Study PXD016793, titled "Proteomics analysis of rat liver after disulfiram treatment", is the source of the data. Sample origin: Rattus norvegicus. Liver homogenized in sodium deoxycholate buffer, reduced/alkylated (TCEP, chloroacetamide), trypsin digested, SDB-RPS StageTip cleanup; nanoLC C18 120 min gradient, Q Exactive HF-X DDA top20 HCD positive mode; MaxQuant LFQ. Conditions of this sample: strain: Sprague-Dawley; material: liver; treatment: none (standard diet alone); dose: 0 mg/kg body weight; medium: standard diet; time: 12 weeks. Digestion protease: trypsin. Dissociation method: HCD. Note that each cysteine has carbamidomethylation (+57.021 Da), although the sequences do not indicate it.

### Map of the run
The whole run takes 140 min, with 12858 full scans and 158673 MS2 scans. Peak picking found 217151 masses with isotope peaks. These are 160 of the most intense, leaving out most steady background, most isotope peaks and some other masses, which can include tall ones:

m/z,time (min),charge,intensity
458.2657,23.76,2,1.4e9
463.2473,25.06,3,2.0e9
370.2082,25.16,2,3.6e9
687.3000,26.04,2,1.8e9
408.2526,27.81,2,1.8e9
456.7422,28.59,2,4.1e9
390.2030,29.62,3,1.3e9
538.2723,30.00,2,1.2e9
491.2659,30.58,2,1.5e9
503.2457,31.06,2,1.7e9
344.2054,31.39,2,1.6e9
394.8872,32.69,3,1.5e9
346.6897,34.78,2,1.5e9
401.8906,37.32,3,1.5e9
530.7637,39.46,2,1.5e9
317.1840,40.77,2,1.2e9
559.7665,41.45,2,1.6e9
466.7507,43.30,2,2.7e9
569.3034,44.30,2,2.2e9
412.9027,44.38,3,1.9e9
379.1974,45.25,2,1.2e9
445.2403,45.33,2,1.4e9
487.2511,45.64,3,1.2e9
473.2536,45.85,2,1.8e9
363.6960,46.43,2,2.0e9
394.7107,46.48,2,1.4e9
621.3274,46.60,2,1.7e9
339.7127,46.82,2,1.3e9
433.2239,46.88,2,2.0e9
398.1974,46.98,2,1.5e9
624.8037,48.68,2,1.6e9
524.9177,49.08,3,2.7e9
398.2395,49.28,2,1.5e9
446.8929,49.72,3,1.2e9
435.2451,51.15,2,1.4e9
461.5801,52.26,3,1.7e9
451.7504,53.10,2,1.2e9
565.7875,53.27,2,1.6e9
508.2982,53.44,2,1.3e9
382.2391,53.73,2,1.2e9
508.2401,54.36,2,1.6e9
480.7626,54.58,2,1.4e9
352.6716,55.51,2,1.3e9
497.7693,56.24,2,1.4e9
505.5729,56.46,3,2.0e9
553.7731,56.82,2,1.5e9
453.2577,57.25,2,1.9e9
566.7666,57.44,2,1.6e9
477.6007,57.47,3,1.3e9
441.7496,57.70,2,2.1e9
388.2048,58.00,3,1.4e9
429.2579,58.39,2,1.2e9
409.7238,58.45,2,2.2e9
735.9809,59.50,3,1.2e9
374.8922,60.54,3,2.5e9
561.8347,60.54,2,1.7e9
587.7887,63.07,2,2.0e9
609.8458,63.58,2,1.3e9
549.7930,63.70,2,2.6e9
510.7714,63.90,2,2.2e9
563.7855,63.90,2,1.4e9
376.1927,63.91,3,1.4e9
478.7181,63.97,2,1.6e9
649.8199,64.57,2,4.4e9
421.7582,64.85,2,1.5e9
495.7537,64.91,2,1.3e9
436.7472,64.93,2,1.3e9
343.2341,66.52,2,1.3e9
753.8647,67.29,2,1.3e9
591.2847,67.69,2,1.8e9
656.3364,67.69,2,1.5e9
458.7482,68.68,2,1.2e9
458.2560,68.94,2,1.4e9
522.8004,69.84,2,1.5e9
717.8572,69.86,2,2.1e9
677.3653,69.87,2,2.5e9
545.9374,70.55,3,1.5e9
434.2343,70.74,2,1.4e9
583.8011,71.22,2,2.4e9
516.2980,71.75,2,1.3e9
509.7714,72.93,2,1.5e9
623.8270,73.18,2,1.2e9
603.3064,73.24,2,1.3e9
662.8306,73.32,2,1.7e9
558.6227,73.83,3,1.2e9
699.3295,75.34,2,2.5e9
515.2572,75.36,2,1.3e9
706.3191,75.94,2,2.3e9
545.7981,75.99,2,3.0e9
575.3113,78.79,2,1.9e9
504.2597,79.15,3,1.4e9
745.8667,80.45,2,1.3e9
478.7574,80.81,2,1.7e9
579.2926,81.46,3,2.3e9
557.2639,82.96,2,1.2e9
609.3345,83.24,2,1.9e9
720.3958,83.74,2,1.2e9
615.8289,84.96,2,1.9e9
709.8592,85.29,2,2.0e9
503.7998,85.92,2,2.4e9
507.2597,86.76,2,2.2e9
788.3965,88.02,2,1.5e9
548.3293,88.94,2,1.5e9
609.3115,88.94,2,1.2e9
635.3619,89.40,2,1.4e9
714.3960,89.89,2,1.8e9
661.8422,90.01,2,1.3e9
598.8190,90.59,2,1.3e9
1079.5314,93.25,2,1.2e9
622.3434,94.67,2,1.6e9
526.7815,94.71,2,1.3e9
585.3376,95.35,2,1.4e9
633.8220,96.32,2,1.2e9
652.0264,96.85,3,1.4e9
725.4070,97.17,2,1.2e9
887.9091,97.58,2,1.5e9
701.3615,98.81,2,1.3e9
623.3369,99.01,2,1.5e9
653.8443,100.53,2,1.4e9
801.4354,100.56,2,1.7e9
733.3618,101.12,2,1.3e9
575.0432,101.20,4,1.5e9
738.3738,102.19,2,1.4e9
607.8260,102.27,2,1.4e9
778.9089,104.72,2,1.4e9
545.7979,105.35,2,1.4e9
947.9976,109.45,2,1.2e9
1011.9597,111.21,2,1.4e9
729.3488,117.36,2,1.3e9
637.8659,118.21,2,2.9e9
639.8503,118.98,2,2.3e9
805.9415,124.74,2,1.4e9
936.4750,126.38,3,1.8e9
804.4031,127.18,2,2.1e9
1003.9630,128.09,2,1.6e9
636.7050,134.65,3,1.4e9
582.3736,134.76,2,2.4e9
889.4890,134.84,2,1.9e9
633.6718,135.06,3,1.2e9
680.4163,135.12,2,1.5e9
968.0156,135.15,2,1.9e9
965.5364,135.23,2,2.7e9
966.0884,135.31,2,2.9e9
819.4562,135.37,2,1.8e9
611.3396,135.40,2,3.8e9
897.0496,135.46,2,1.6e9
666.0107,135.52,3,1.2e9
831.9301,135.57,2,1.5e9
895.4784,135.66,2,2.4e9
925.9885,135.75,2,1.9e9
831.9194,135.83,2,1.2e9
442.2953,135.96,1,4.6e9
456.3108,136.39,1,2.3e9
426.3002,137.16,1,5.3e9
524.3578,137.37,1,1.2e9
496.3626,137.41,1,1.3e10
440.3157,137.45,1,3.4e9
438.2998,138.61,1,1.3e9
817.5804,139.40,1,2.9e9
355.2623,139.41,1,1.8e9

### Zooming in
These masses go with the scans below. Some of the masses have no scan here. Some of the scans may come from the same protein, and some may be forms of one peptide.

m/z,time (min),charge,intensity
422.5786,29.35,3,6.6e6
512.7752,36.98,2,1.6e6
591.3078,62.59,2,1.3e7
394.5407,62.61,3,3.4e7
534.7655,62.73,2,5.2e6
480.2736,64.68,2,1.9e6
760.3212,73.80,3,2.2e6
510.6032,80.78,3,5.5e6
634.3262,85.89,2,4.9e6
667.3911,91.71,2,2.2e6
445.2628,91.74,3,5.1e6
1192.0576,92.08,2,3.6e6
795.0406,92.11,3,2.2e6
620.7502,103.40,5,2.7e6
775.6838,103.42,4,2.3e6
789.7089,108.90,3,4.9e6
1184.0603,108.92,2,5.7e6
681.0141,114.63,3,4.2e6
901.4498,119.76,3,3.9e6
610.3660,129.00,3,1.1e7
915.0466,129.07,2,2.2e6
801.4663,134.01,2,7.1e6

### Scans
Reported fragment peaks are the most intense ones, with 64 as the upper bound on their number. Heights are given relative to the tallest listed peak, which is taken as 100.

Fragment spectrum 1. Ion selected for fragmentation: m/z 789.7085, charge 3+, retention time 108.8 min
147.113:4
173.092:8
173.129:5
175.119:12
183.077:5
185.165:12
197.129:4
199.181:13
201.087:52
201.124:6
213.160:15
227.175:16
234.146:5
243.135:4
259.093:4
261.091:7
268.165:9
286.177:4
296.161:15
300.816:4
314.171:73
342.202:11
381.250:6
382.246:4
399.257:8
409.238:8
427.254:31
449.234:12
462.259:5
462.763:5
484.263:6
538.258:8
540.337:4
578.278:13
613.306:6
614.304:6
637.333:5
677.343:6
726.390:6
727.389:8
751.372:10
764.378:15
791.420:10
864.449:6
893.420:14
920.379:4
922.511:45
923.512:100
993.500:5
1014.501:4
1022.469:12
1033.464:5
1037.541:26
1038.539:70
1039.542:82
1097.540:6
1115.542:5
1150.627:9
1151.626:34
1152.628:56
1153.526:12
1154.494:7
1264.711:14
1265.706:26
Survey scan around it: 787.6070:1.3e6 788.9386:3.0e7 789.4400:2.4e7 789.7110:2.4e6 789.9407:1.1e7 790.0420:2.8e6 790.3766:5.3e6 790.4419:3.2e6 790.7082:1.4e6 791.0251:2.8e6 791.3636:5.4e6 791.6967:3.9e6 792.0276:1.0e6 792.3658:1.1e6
Match: VLVTIEEDDTVMEESVESQSK
Estimated confidence: fairly confident
Next best: none
Peaks accounted for: y1 +K at 147.11, y2 +S at 234.15, y4 +SQ at 449.23, y5 +E at 578.28, y6 +V at 677.34, y7 +S at 764.38, y8 +E at 893.42, y9 +E at 1022.47, b2 +VL at 213.16, b9 at 1014.50, b10 +T at 1115.54, y3-NH3^2 at 173.09, b10-H2O at 1097.54, a2 at 185.17

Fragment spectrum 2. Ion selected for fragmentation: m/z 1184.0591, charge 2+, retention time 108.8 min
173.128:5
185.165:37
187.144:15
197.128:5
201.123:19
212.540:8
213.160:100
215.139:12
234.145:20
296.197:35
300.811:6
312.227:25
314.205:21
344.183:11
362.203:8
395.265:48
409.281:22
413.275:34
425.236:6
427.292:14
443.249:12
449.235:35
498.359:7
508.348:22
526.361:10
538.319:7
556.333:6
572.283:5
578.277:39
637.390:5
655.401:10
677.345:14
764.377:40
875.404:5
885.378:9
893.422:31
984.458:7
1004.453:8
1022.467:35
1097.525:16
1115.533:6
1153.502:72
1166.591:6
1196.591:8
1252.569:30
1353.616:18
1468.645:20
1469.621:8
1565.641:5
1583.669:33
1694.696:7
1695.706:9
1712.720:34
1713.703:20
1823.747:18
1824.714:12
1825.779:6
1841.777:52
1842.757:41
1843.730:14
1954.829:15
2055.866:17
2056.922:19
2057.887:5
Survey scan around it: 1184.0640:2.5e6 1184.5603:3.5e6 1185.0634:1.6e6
The same neutral mass as scan 1, in a different charge state and at about the same time. The peaks in common include that scan's b2, y2, y4, y5, y6, y7, y8 and y9.
Match: VLVTIEEDDTVMEESVESQSK
Estimated confidence: confident
Next best: none
Peaks accounted for: y2 +SK at 234.15, y3 +Q at 362.20, y4 +S at 449.24, y5 +E at 578.28, y6 +V at 677.35, y7 +S at 764.38, y8 +E at 893.42, y9 +E at 1022.47, y10 +M at 1153.50, y11 +V at 1252.57, y12 +T at 1353.62, y13 +D at 1468.65, y14 +D at 1583.67, y15 +E at 1712.72, y17 +IE at 1954.83, b2 +VL at 213.16, b3 +V at 312.23, b4 +T at 413.28, b5 +I at 526.36, b6 +E at 655.40, y8-H2O at 875.40, y9-H2O at 1004.45, y15-H2O at 1694.70, y16-H2O at 1823.75, y16-NH3 at 1824.71, b4-H2O at 395.27, b5-H2O at 508.35, b6-H2O at 637.39, b10-H2O at 1097.53, b11-H2O at 1196.59, a2 at 185.17, int(VT-CO) at 173.13, int(TI-CO) at 187.14, int(TI-H2O) at 197.13, int(VT) at 201.12, int(TI) at 215.14, int(LVT-H2O) at 296.20, int(LVT) at 314.21, int(TIE) at 344.18, int(LVTI) at 427.29, int(VTIE) at 443.25, y15-H2O M+1 at 1695.71

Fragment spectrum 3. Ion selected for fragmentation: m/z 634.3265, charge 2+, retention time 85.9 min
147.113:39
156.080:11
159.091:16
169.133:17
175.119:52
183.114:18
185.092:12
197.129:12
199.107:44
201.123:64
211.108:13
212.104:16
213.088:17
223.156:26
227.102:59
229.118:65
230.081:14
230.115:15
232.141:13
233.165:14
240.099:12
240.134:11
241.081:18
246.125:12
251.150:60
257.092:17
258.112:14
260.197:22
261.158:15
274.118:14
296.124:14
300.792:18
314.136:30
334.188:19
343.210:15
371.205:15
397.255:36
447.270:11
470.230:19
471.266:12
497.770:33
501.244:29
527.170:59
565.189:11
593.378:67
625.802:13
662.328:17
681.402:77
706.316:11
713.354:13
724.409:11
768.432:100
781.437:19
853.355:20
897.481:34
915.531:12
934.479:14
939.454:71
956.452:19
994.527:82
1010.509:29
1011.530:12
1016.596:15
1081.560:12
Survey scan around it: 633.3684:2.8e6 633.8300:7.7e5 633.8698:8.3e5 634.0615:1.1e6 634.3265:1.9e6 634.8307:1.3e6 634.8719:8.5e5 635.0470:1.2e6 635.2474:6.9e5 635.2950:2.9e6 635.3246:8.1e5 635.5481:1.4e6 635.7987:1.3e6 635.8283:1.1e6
Match: WSPESPLQAPR
Estimated confidence: confident
Next best: none
Peaks accounted for: y1 +R at 175.12, y3 +AP at 343.21, y4 +Q at 471.27, y6 +PL at 681.40, y7 +S at 768.43, y8 +E at 897.48, y9 +P at 994.53, y9^2 at 497.77, y10 +S at 1081.56, b2 +WS at 274.12, a2 at 246.13, p-NH3^2 at 625.80, int(SPE-H2O) at 296.12, int(SPE) at 314.14, immonium W at 159.09

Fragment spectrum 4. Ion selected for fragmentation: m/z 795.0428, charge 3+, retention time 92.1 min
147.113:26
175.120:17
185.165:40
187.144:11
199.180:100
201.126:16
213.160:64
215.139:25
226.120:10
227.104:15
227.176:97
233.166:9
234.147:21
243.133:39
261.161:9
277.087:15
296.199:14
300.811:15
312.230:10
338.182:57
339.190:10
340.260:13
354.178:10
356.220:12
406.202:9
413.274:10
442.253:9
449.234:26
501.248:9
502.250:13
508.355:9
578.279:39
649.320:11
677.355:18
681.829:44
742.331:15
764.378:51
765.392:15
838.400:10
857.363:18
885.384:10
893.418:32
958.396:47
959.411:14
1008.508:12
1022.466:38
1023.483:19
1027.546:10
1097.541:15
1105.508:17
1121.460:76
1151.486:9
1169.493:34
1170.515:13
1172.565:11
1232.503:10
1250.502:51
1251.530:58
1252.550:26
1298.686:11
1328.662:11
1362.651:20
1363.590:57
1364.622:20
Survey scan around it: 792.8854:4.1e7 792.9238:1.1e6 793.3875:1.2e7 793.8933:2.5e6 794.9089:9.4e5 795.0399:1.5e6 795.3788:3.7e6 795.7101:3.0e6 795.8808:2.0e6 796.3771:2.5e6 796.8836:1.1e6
Against scan 1, this peptide measures about 16.00 Da heavier. The peaks in common include that scan's y1, y2, y4, y5, y6, y7, y8 and y9.
Match: VLVTIEEDDTVM[Oxidation]EESVESQSK
Estimated confidence: confident
Next best: none
Peaks accounted for: y1 +K at 147.11, y2 +S at 234.15, y4 +SQ at 449.23, y5 +E at 578.28, y6 +V at 677.36, y7 +S at 764.38, y8 +E at 893.42, y9 +E at 1022.47, y10 +M[Oxidation] at 1169.49, b2 +VL at 213.16, b3 +V at 312.23, b4 +T at 413.27, y10-CH4SO at 1105.51, y10-H2O at 1151.49, y11-NH3 at 1251.53, b5-H2O at 508.36, b10-H2O at 1097.54, a2 at 185.17

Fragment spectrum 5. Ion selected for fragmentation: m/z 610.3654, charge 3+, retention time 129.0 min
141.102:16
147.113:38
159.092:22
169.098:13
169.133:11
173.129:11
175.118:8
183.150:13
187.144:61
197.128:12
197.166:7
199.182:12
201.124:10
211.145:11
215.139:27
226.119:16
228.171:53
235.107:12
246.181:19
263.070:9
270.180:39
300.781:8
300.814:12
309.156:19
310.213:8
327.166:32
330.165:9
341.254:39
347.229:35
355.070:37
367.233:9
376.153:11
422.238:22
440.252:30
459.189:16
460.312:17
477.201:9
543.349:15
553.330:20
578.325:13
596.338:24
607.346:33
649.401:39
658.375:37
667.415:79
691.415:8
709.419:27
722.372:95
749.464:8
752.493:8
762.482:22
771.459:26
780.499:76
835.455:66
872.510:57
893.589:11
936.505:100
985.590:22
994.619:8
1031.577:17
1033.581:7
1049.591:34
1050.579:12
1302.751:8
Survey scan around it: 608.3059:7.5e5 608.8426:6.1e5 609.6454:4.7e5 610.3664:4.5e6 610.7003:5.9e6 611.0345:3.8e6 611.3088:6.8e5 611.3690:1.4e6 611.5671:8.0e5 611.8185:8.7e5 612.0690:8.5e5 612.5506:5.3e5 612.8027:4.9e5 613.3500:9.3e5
Match: VKIPAGTILTLDM[Oxidation]LTVK
Estimated confidence: confident
Next best: none
Peaks accounted for: y1 +K at 147.11, y2 +V at 246.18, y3 +T at 347.23, y4 +L at 460.31, y5 +M[Oxidation] at 607.35, y6 +D at 722.37, y7 +L at 835.46, y8 +T at 936.51, y9 +L at 1049.59, b2 +VK at 228.17, b3 +I at 341.25, b7 at 667.42, b8 +I at 780.50, b9 +L at 893.59, y5-CH4SO at 543.35, y6-CH4SO at 658.38, y7-CH4SO at 771.46, y8-CH4SO at 872.51, y9-CH4SO at 985.59, y9-H2O at 1031.58, b2-NH3 at 211.15, b7-H2O at 649.40, b8-H2O at 762.48, int(PA-CO) at 141.10, int(PA) at 169.10, int(TV-CO) at 173.13, int(TI-CO) at 187.14, int(TI-H2O) at 197.13, int(TV) at 201.12, int(TI) at 215.14, int(PAG) at 226.12, int(DM[Oxidation]) at 263.07, int(PAGT) at 327.17, int(TLD) at 330.17, int(LDM[Oxidation]) at 376.15, int(PAGTI) at 440.25, int(TLDM[Oxidation]) at 477.20, int(PAGTIL) at 553.33

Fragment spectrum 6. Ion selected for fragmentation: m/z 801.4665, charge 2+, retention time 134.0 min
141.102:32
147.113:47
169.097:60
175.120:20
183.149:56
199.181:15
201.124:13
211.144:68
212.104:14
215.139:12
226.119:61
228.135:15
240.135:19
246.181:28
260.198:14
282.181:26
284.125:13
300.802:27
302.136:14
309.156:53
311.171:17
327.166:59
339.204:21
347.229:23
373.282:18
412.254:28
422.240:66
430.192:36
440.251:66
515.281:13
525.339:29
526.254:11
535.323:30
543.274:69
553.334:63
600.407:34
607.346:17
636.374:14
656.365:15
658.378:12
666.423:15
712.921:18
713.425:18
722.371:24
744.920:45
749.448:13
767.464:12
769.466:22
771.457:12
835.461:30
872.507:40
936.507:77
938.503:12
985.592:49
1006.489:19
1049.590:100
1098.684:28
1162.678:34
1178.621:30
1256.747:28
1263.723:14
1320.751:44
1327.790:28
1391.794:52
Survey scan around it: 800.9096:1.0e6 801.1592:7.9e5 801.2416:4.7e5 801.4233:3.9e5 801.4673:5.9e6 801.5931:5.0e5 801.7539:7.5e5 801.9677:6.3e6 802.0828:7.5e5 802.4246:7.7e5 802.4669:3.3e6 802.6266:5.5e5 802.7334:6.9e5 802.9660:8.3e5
Compared with scan 5, this peptide measures about 227.16 Da lighter. Recurring here: scan 5's y1, y2, y3, y5, y6, y7, y8 and y9. Moved by the same mass: scan 5's b7 to 440.25 (b5 here), b8 to 553.33 (b6 here), b9 to 666.42 (b7 here).
Match: IPAGTILTLDM[Oxidation]LTVK
Estimated confidence: confident
Next best: none
Peaks accounted for: y1 +K at 147.11, y2 +V at 246.18, y3 +T at 347.23, y5 +M[Oxidation]L at 607.35, y6 +D at 722.37, y7 +L at 835.46, y8 +T at 936.51, y9 +L at 1049.59, y10 +I at 1162.68, y11 +T at 1263.72, y12 +G at 1320.75, y14^2 +PA at 744.92, b2 +IP at 211.14, b3 +A at 282.18, b4 +G at 339.20, b5 +T at 440.25, b6 +I at 553.33, b7 +L at 666.42, b8 +T at 767.46, y6-CH4SO at 658.38, y7-CH4SO at 771.46, y8-CH4SO at 872.51, y9-CH4SO at 985.59, y10-CH4SO at 1098.68, y12-CH4SO at 1256.75, y13-CH4SO at 1327.79, y14-CH4SO^2 at 712.92, b5-H2O at 422.24, b6-H2O at 535.32, b8-H2O at 749.45, a2 at 183.15, a5 at 412.25, a6 at 525.34, p-CH4SO^2 at 769.47, int(PA-CO) at 141.10, int(PA) at 169.10, int(TV) at 201.12, int(TI) at 215.14, int(PAG) at 226.12, int(PAGT) at 327.17, y14-CH4SO^2 M+1 at 713.43

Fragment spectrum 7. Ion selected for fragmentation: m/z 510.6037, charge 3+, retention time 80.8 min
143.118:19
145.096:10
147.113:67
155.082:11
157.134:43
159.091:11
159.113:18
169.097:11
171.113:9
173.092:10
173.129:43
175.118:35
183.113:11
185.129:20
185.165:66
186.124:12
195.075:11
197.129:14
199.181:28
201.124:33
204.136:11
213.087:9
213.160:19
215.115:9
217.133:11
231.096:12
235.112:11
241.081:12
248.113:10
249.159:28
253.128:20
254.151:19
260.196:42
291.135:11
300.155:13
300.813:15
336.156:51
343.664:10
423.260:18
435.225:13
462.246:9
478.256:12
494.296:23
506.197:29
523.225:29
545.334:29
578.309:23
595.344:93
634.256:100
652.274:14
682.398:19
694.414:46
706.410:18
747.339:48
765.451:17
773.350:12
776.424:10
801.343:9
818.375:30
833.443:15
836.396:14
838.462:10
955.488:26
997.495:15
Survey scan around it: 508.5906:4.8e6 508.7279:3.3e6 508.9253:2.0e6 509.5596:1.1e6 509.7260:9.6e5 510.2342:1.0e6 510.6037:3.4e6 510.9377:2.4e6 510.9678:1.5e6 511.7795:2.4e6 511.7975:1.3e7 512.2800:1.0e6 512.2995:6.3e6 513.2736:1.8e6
Match: EEQHQLAVTAYIK
Estimated confidence: confident
Next best: none
Peaks accounted for: y1 +K at 147.11, y2 +I at 260.20, y3 +Y at 423.26, y4 +A at 494.30, y5 +T at 595.34, y6 +V at 694.41, y7 +A at 765.45, b5 at 652.27, b7 +LA at 836.40, b2-H2O at 241.08, b4-H2O at 506.20, b5-H2O at 634.26, b6-H2O at 747.34, b7-H2O at 818.38, a2 at 231.10, int(TAY) at 336.16, int(VTAY) at 435.23, int(EQHQ) at 523.23

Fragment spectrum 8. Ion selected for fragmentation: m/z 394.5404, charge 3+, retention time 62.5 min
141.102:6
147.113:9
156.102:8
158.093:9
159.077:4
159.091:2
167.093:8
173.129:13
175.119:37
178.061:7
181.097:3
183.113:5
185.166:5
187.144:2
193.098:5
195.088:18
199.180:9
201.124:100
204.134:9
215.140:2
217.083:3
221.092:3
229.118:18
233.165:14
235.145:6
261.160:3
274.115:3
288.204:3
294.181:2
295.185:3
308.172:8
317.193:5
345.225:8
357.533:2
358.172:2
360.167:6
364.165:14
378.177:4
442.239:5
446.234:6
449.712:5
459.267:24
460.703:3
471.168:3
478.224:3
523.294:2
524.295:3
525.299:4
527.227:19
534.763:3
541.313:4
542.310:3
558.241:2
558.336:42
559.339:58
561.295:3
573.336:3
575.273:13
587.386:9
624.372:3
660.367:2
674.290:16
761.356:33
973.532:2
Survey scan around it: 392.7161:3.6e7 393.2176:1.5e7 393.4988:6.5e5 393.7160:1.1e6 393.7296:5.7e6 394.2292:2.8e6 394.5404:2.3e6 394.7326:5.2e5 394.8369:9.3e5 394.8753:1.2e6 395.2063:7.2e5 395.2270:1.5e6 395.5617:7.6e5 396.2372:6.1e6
Match: LLGHWEEAAR
Estimated confidence: confident
Next best: none
Peaks accounted for: y1 +R at 175.12, y3 +AA at 317.19, y4 +E at 446.23, y5 +E at 575.27, y6 +W at 761.36, y7^2 +H at 449.71, y8^2 +G at 478.22, y9^2 +L at 534.76, y1-NH3 at 158.09, y5-NH3 at 558.24, a2 at 199.18, immonium W at 159.09

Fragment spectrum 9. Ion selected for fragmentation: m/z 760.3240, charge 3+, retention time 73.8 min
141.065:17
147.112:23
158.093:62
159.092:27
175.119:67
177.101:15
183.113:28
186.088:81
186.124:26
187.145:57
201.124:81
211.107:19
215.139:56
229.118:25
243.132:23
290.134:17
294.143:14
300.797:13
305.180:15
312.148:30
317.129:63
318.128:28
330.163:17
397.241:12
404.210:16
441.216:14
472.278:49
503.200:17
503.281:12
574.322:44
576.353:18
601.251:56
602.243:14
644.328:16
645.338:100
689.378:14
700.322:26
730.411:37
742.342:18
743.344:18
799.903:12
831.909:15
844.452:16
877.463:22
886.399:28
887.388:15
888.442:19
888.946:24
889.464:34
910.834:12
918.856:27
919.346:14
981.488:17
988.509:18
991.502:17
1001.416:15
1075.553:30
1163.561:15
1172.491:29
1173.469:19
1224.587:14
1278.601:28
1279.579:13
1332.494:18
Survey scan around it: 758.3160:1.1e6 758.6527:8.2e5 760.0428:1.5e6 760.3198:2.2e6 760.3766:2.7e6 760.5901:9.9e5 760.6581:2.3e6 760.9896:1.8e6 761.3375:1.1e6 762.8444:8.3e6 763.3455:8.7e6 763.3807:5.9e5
Match: EVTINSDSTCGNDWVCEHR
Estimated confidence: confident
Next best: none
Peaks accounted for: y1 +R at 175.12, y3 +EH at 441.22, y4 +C at 601.25, y5 +V at 700.32, y6 +W at 886.40, y7 +D at 1001.42, y9 +GN at 1172.49, y15^2 at 918.86, b2 +EV at 229.12, b3 +T at 330.16, b6 +INS at 644.33, y1-NH3 at 158.09, b2-H2O at 211.11, a2 at 201.12, immonium W at 159.09

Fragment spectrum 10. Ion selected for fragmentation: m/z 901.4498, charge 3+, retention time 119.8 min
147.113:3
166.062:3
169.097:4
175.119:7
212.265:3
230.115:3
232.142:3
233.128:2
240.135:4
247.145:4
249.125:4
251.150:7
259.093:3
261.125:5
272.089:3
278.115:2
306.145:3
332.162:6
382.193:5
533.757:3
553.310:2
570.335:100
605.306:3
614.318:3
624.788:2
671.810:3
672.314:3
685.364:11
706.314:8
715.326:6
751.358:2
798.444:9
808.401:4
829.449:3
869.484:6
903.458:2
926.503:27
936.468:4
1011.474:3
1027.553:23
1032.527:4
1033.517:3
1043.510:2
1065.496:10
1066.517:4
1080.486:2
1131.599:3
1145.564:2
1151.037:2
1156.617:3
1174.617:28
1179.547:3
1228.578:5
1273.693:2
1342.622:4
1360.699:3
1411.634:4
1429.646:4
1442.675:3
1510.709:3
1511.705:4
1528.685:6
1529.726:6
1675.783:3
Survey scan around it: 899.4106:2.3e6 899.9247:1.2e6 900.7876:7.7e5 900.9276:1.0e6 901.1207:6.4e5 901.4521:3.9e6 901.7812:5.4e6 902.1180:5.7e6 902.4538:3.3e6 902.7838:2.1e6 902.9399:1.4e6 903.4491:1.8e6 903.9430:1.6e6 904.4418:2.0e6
Match: YPAPEHLQEYNSVFTGALDPGLQR
Estimated confidence: confident
Next best: none
Peaks accounted for: y1 +R at 175.12, y5 at 570.34, y6 +D at 685.36, y7 +L at 798.44, y8 +A at 869.48, y9 +G at 926.50, y10 +T at 1027.55, y11 +F at 1174.62, y12 +V at 1273.69, y13 +S at 1360.70, b2 +YP at 261.13, b3 +A at 332.16, b7 at 808.40, b8 +Q at 936.47, b9 +E at 1065.50, b10 +Y at 1228.58, b11 +N at 1342.62, b11^2 at 671.81, b12 +S at 1429.65, b12^2 at 715.33, b13 +V at 1528.69, b14 +F at 1675.78, y5-NH3 at 553.31, y11-H2O at 1156.62, b12-H2O at 1411.63, b12-H2O^2 at 706.31, b13-H2O at 1510.71, b13-NH3 at 1511.71, a2 at 233.13, int(PA) at 169.10, int(TGA) at 230.12, int(VF) at 247.15, int(FT) at 249.13, int(HL) at 251.15, int(YN) at 278.12, int(FTG) at 306.15, int(PEHLQ) at 605.31, b11^2 M+1 at 672.31

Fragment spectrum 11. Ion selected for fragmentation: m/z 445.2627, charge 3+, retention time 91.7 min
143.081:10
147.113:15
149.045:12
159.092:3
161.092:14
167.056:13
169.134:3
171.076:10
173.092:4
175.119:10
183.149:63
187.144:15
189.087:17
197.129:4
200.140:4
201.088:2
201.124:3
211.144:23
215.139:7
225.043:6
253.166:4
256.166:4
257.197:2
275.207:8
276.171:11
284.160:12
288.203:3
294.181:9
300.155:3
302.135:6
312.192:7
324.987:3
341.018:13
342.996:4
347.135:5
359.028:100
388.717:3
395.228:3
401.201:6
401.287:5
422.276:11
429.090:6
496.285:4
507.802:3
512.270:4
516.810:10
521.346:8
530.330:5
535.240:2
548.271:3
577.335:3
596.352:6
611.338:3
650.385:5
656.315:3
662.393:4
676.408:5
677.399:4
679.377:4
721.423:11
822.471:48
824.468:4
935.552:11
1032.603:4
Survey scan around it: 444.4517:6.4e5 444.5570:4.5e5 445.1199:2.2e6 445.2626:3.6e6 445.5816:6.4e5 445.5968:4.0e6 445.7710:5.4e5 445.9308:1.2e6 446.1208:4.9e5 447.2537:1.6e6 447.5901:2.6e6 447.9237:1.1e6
Match: TLQEVLEKVFK
Estimated confidence: fairly confident
Next best: none
Peaks accounted for: y1 +K at 147.11, y2 +F at 294.18, y3^2 +V at 197.13, y4 +K at 521.35, y5 +E at 650.39, b2 +TL at 215.14, y2-H2O at 276.17, a2 at 187.14

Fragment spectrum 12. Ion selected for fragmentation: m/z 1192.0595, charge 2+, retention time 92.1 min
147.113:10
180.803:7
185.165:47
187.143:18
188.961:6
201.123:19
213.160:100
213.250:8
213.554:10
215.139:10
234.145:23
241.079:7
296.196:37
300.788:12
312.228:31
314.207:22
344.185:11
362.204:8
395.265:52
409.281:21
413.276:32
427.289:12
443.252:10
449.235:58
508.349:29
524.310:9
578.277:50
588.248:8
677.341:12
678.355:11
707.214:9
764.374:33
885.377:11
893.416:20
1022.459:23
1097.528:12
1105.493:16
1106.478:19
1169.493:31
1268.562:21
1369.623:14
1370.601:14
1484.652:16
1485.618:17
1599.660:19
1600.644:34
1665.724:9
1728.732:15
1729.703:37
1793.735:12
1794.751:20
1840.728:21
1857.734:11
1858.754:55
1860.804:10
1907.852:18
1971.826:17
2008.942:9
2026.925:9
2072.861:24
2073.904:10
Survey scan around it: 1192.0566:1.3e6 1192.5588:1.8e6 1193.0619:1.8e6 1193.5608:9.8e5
Same neutral mass as scan 4, in a different charge state and at about the same time. Shared peaks include that scan's y2, y4, y5, y6, y7, y8, y9 and y10.
Match: VLVTIEEDDTVM[Oxidation]EESVESQSK
Estimated confidence: confident
Next best: none
Peaks accounted for: y1 +K at 147.11, y2 +S at 234.15, y3 +Q at 362.20, y4 +S at 449.24, y5 +E at 578.28, y6 +V at 677.34, y7 +S at 764.37, y8 +E at 893.42, y9 +E at 1022.46, y10 +M[Oxidation] at 1169.49, y11 +V at 1268.56, y12 +T at 1369.62, y13 +D at 1484.65, y14 +D at 1599.66, y15 +E at 1728.73, y16 +E at 1857.73, b2 +VL at 213.16, b3 +V at 312.23, b4 +T at 413.28, y10-CH4SO at 1105.49, y16-NH3 at 1840.73, b4-H2O at 395.27, b5-H2O at 508.35, b10-H2O at 1097.53, a2 at 185.17, int(TI-CO) at 187.14, int(VT) at 201.12, int(TI) at 215.14, int(LVT-H2O) at 296.20, int(LVT) at 314.21, int(LVTI) at 427.29, int(VTIE) at 443.25

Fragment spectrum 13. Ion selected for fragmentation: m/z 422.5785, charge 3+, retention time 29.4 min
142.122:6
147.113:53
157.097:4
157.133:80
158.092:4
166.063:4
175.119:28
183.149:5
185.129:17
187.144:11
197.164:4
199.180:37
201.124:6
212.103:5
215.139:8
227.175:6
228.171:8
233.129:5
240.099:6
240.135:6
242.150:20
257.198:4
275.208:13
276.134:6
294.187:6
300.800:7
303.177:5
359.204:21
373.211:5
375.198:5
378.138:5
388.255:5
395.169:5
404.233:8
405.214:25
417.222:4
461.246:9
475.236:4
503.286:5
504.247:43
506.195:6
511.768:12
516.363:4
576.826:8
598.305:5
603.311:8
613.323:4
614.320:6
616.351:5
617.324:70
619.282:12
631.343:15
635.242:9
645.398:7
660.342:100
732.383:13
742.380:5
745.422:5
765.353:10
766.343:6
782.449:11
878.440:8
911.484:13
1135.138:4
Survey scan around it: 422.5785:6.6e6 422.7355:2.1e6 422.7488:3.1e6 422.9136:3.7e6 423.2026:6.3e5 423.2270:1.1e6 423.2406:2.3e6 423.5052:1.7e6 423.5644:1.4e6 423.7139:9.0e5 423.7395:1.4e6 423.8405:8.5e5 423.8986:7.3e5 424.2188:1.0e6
Match: ILQEHEQIKK
Estimated confidence: confident
Next best: none
Peaks accounted for: y1 +K at 147.11, y2 +K at 275.21, y5 +EQI at 645.40, y6 +H at 782.45, y7 +E at 911.48, y9^2 +LQ at 576.83, b2 +IL at 227.18, b7 at 878.44, y2-H2O at 257.20, y8-NH3^2 at 511.77, a2 at 199.18

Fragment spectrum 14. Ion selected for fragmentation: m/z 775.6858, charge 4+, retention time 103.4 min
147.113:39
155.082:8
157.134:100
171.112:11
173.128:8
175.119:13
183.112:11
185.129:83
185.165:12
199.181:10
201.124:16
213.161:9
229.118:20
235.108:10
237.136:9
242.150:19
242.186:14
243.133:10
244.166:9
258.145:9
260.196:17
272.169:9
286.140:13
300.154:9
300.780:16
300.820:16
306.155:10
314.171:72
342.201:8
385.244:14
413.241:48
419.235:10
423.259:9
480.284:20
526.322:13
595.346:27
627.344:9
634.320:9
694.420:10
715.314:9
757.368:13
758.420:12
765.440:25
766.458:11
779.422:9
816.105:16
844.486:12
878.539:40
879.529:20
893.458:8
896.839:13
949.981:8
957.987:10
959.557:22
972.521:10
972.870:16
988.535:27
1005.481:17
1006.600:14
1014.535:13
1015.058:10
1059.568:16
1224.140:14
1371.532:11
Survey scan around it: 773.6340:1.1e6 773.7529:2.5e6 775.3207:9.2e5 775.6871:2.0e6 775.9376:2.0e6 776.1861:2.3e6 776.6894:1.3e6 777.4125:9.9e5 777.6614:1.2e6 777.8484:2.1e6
Against scan 7, the neutral mass is about 1569.92 Da heavier. Recurring here: scan 7's y1, y2, y3, y5, y6 and y7.
Match: ALEVIKPAHILQEKEEQHQLAVTAYIK
Estimated confidence: confident
Next best: none
Peaks accounted for: y1 +K at 147.11, y2 +I at 260.20, y3 +Y at 423.26, y5 +TA at 595.35, y6 +V at 694.42, y7 +A at 765.44, y8 +L at 878.54, y9 +Q at 1006.60, y16^2 at 957.99, y17^2 +L at 1014.54, y21^3 at 816.11, y25^3 at 972.52, b2 +AL at 185.13, b3 +E at 314.17, b4 +V at 413.24, b5 +I at 526.32, b9 at 959.56, b9^2 at 480.28, y2-H2O at 242.19, y11-H2O^2 at 627.34, a2 at 157.13, a4 at 385.24, int(AV) at 171.11, int(VT-CO) at 173.13, int(VT-H2O) at 183.11, int(VI-CO) at 185.17, int(VT) at 201.12, int(VI) at 213.16, int(EV) at 229.12, int(AY) at 235.11, int(LQ) at 242.15, int(LE) at 243.13, int(EK) at 258.15, int(PAH) at 306.16, int(LEV) at 342.20

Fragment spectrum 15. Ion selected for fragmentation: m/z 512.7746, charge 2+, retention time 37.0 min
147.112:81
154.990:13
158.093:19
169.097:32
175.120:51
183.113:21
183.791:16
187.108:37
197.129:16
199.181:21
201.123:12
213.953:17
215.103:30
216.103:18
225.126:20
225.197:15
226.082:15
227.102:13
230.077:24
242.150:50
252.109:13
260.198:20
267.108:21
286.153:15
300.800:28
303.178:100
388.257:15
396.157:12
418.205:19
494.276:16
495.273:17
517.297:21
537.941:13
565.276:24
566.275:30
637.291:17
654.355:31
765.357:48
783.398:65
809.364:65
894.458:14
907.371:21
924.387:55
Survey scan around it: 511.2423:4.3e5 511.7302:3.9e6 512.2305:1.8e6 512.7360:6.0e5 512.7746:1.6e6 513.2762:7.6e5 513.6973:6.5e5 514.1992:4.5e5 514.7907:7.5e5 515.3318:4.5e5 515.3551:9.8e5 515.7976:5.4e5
Match: LQEHEQIK
Estimated confidence: confident
Next best: none
Peaks accounted for: y1 +K at 147.11, y2 +I at 260.20, y3 +Q at 388.26, y4 +E at 517.30, y5 +H at 654.36, y6 +E at 783.40, b2 +LQ at 242.15, b5 +EHE at 637.29, b6 +Q at 765.36, b2-NH3 at 225.13

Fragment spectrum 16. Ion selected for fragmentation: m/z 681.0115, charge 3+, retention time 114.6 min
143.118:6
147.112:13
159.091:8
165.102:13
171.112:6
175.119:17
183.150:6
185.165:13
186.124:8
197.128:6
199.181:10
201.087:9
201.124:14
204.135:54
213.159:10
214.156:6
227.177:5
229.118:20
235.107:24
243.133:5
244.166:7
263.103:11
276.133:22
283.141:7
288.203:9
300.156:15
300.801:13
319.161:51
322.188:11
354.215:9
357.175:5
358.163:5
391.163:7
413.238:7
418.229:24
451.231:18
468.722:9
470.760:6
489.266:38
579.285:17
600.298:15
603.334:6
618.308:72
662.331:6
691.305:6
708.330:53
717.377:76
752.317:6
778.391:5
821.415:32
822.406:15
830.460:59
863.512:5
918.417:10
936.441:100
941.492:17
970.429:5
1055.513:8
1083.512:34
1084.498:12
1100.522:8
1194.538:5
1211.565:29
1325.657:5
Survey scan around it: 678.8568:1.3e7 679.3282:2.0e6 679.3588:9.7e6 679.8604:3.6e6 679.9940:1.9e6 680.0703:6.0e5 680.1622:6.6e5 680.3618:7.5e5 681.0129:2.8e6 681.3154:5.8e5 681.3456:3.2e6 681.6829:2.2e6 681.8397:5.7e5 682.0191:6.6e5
Match: ALHEQEIDFQLVEAVDGK
Estimated confidence: confident
Next best: none
Peaks accounted for: y1 +K at 147.11, y2 +G at 204.14, y3 +D at 319.16, y4 +V at 418.23, y5 +A at 489.27, y6 +E at 618.31, y7 +V at 717.38, y8 +L at 830.46, b3 +ALH at 322.19, b4 +E at 451.23, b5 +Q at 579.29, b6 +E at 708.33, b7 +I at 821.42, b8 +D at 936.44, b8^2 at 468.72, b9 +F at 1083.51, b10 +Q at 1211.57, y2-H2O at 186.12, y6-H2O at 600.30, y9-NH3 at 941.49, y9-H2O^2 at 470.76, b6-NH3 at 691.31, b10-NH3 at 1194.54, a9 at 1055.51, int(AV-CO) at 143.12, int(AV) at 171.11, int(LV-CO) at 185.17, int(EA) at 201.09, int(ID-CO) at 201.12, int(LV) at 213.16, int(ID) at 229.12, int(DF-CO) at 235.11, int(EI) at 243.13, int(DF) at 263.10, int(FQ) at 276.13, int(VEA) at 300.16, int(EID) at 358.16, int(DFQ) at 391.16, int(LVEA) at 413.24

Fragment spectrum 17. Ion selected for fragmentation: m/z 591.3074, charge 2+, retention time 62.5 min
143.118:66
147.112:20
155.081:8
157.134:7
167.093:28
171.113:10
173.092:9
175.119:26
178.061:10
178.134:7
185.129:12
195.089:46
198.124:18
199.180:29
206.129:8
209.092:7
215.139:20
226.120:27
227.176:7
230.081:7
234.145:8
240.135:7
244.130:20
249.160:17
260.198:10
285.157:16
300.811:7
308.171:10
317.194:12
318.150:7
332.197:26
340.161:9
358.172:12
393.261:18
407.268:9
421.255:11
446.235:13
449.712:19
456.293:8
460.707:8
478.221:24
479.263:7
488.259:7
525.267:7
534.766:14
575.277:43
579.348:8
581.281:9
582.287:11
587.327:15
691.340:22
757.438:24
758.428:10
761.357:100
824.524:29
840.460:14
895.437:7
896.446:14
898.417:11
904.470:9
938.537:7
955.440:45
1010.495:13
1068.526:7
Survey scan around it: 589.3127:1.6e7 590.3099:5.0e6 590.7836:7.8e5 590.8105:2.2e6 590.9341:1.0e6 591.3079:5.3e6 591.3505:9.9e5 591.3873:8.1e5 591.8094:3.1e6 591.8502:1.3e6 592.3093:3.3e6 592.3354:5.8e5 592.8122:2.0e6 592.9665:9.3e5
The same neutral mass as scan 8, at another charge and at about the same time. Recurring here: scan 8's y1, y3, y4, y5, y6, y7^2, y8^2 and y9^2.
Match: LLGHWEEAAR
Estimated confidence: confident
Next best: none
Peaks accounted for: y1 +R at 175.12, y3 +AA at 317.19, y4 +E at 446.24, y5 +E at 575.28, y6 +W at 761.36, y7 +H at 898.42, y7^2 at 449.71, y8 +G at 955.44, y8^2 at 478.22, y9 +L at 1068.53, y9^2 at 534.77, b2 +LL at 227.18, b4 +GH at 421.26, a2 at 199.18, a4 at 393.26, int(LGH) at 308.17

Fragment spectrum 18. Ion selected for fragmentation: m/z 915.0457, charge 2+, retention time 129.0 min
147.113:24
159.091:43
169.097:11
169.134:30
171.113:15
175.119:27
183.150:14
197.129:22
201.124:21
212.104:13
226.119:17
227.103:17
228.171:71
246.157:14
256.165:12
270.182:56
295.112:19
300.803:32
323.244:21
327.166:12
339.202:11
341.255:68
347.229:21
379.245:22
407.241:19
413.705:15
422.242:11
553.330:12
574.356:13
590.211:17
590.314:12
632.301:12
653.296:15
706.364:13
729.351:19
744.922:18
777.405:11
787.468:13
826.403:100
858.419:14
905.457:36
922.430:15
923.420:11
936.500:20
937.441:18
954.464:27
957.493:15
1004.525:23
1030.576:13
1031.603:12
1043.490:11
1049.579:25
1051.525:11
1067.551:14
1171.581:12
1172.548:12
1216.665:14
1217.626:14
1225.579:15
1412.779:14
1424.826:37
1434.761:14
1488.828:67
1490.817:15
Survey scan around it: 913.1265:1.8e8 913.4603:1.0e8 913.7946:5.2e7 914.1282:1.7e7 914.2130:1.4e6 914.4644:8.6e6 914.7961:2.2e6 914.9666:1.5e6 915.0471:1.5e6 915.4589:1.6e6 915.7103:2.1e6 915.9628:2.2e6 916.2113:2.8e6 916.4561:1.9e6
The same neutral mass as scan 5, in a different charge state and at about the same time. Recurring here: scan 5's b2, b3, y1, y3 and y8.
Match: VKIPAGTILTLDM[Oxidation]LTVK
Estimated confidence: fairly confident
Next best: none
Peaks accounted for: y1 +K at 147.11, y3 +TV at 347.23, y8 at 936.50, y14 at 1488.83, y14^2 at 744.92, b2 +VK at 228.17, b3 +I at 341.26, b3-H2O at 323.24, int(PAG) at 226.12, int(PAGT) at 327.17, int(IPAG) at 339.20

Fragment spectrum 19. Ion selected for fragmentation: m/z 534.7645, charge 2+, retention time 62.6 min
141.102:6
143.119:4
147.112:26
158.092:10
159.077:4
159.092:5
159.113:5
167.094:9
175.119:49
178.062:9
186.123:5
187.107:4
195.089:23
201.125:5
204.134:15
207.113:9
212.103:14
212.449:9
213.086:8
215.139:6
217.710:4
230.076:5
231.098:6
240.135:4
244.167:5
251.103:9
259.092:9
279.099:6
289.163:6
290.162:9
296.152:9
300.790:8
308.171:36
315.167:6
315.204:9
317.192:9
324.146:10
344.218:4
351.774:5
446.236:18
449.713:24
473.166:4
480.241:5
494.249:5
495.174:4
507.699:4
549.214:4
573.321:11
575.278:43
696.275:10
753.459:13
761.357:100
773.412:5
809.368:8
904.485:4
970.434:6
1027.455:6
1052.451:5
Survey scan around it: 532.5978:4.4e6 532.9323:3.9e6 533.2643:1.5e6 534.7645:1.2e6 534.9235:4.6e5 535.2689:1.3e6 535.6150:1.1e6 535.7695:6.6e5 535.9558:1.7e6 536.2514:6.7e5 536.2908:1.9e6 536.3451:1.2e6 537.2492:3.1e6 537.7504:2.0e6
Relative to scan 8, the neutral mass is about 113.08 Da lighter. Shared peaks include scan 8's y1, y3, y4, y5, y6 and y7^2.
Match: LGHWEEAAR
Estimated confidence: confident
Next best: none
Peaks accounted for: y1 +R at 175.12, y3 +AA at 317.19, y4 +E at 446.24, y5 +E at 575.28, y6 +W at 761.36, y7^2 +H at 449.71, b3 +LGH at 308.17, b4 +W at 494.25, y1-NH3 at 158.09, b3-H2O at 290.16, a2 at 143.12, int(GH-CO) at 167.09, int(GH) at 195.09, int(EE-CO) at 231.10, int(EE) at 259.09, int(HW-CO) at 296.15, int(HW) at 324.15, immonium W at 159.09

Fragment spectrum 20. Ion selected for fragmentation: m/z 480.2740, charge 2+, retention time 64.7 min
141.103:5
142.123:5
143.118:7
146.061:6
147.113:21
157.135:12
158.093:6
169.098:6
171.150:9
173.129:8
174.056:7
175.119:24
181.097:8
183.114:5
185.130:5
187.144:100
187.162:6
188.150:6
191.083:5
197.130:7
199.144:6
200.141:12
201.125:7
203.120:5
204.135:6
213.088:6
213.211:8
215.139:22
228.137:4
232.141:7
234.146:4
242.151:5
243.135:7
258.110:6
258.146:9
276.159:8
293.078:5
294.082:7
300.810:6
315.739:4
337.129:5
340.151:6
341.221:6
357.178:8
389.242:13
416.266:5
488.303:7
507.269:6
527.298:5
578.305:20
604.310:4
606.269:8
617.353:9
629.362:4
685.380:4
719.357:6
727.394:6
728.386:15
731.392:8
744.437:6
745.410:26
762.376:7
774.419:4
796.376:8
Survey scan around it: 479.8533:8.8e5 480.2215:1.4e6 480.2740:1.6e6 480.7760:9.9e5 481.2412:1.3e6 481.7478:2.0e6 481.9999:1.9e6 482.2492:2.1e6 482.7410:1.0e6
Relative to scan 11, the neutral mass is about 374.23 Da lighter. Shared peaks include scan 11's b2 and y1. Moved by the same mass: that scan's y5 to 276.16 (y2 here).
Match: TLQEVLEK
Estimated confidence: confident
Next best: none
Peaks accounted for: y1 +K at 147.11, y2 +E at 276.16, y3 +L at 389.24, y4 +V at 488.30, y5 +E at 617.35, y6 +Q at 745.41, b2 +TL at 215.14, y2-H2O at 258.15, y6-H2O at 727.39, y6-NH3 at 728.39, b2-H2O at 197.13, a2 at 187.14, int(LQ) at 242.15, int(LE) at 243.14, int(QE) at 258.11, int(QEV) at 357.18

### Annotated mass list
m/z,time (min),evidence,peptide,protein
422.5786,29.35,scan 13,ILQEHEQIKK,Eif3a
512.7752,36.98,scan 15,LQEHEQIK,Eif3a
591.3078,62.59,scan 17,LLGHWEEAAR,St13
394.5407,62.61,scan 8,LLGHWEEAAR,St13
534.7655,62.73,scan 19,LGHWEEAAR,St13
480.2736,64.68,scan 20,TLQEVLEK,Mturn
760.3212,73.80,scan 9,EVTINSDSTCGNDWVCEHR,Amy1
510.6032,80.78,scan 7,EEQHQLAVTAYIK,Eif3a
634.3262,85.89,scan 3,WSPESPLQAPR,Colgalt1
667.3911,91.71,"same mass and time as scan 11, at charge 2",TLQEVLEKVFK,Mturn
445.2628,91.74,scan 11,TLQEVLEKVFK,Mturn
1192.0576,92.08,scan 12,VLVTIEEDDTVM[Oxidation]EESVESQSK,"N-acetylneuraminic acid synthase (Sialic acid synthase) (Predicted), isoform CRA_b (A6IJC3)"
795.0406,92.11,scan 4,VLVTIEEDDTVM[Oxidation]EESVESQSK,"N-acetylneuraminic acid synthase (Sialic acid synthase) (Predicted), isoform CRA_b (A6IJC3)"
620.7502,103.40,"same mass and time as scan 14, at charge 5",ALEVIKPAHILQEKEEQHQLAVTAYIK,Eif3a
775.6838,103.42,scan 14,ALEVIKPAHILQEKEEQHQLAVTAYIK,Eif3a
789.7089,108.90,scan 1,VLVTIEEDDTVMEESVESQSK,"N-acetylneuraminic acid synthase (Sialic acid synthase) (Predicted), isoform CRA_b (A6IJC3)"
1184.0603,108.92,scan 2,VLVTIEEDDTVMEESVESQSK,"N-acetylneuraminic acid synthase (Sialic acid synthase) (Predicted), isoform CRA_b (A6IJC3)"
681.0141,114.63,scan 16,ALHEQEIDFQLVEAVDGK,Colgalt1
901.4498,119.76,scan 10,YPAPEHLQEYNSVFTGALDPGLQR,Washc1
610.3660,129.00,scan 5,VKIPAGTILTLDM[Oxidation]LTVK,"N-acetylneuraminic acid synthase (Sialic acid synthase) (Predicted), isoform CRA_b (A6IJC3)"
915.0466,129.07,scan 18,VKIPAGTILTLDM[Oxidation]LTVK,"N-acetylneuraminic acid synthase (Sialic acid synthase) (Predicted), isoform CRA_b (A6IJC3)"
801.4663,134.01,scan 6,IPAGTILTLDM[Oxidation]LTVK,"N-acetylneuraminic acid synthase (Sialic acid synthase) (Predicted), isoform CRA_b (A6IJC3)"

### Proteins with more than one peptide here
- Scans 1, 2, 4, 5, 6, 12 and 18: 3 peptides of N-acetylneuraminic acid synthase (Sialic acid synthase) (Predicted), isoform CRA_b (Nans_predicted, A6IJC3). These scans cover residues 227-243 and 263-283 of its 287 residues.
- Scans 3 and 16: 2 peptides of procollagen galactosyltransferase (Colgalt1, A6K9X0). These scans cover residues 38-48 and 356-373 of its 617 residues.
- Scans 7, 13, 14 and 15: 4 peptides of Eukaryotic translation initiation factor 3 subunit A (Eif3a, Q1JU68). These scans cover residues 533-559 and 624-633 of its 1354 residues.
- Scans 8, 17 and 19: 2 peptides of Hsc70-interacting protein (St13, P50503). These scans cover residues 193-202 of its 368 residues.
- Scans 11 and 20: 2 peptides of Maturin (Mturn, Q5XI20). These scans cover residues 81-91 of its 131 residues.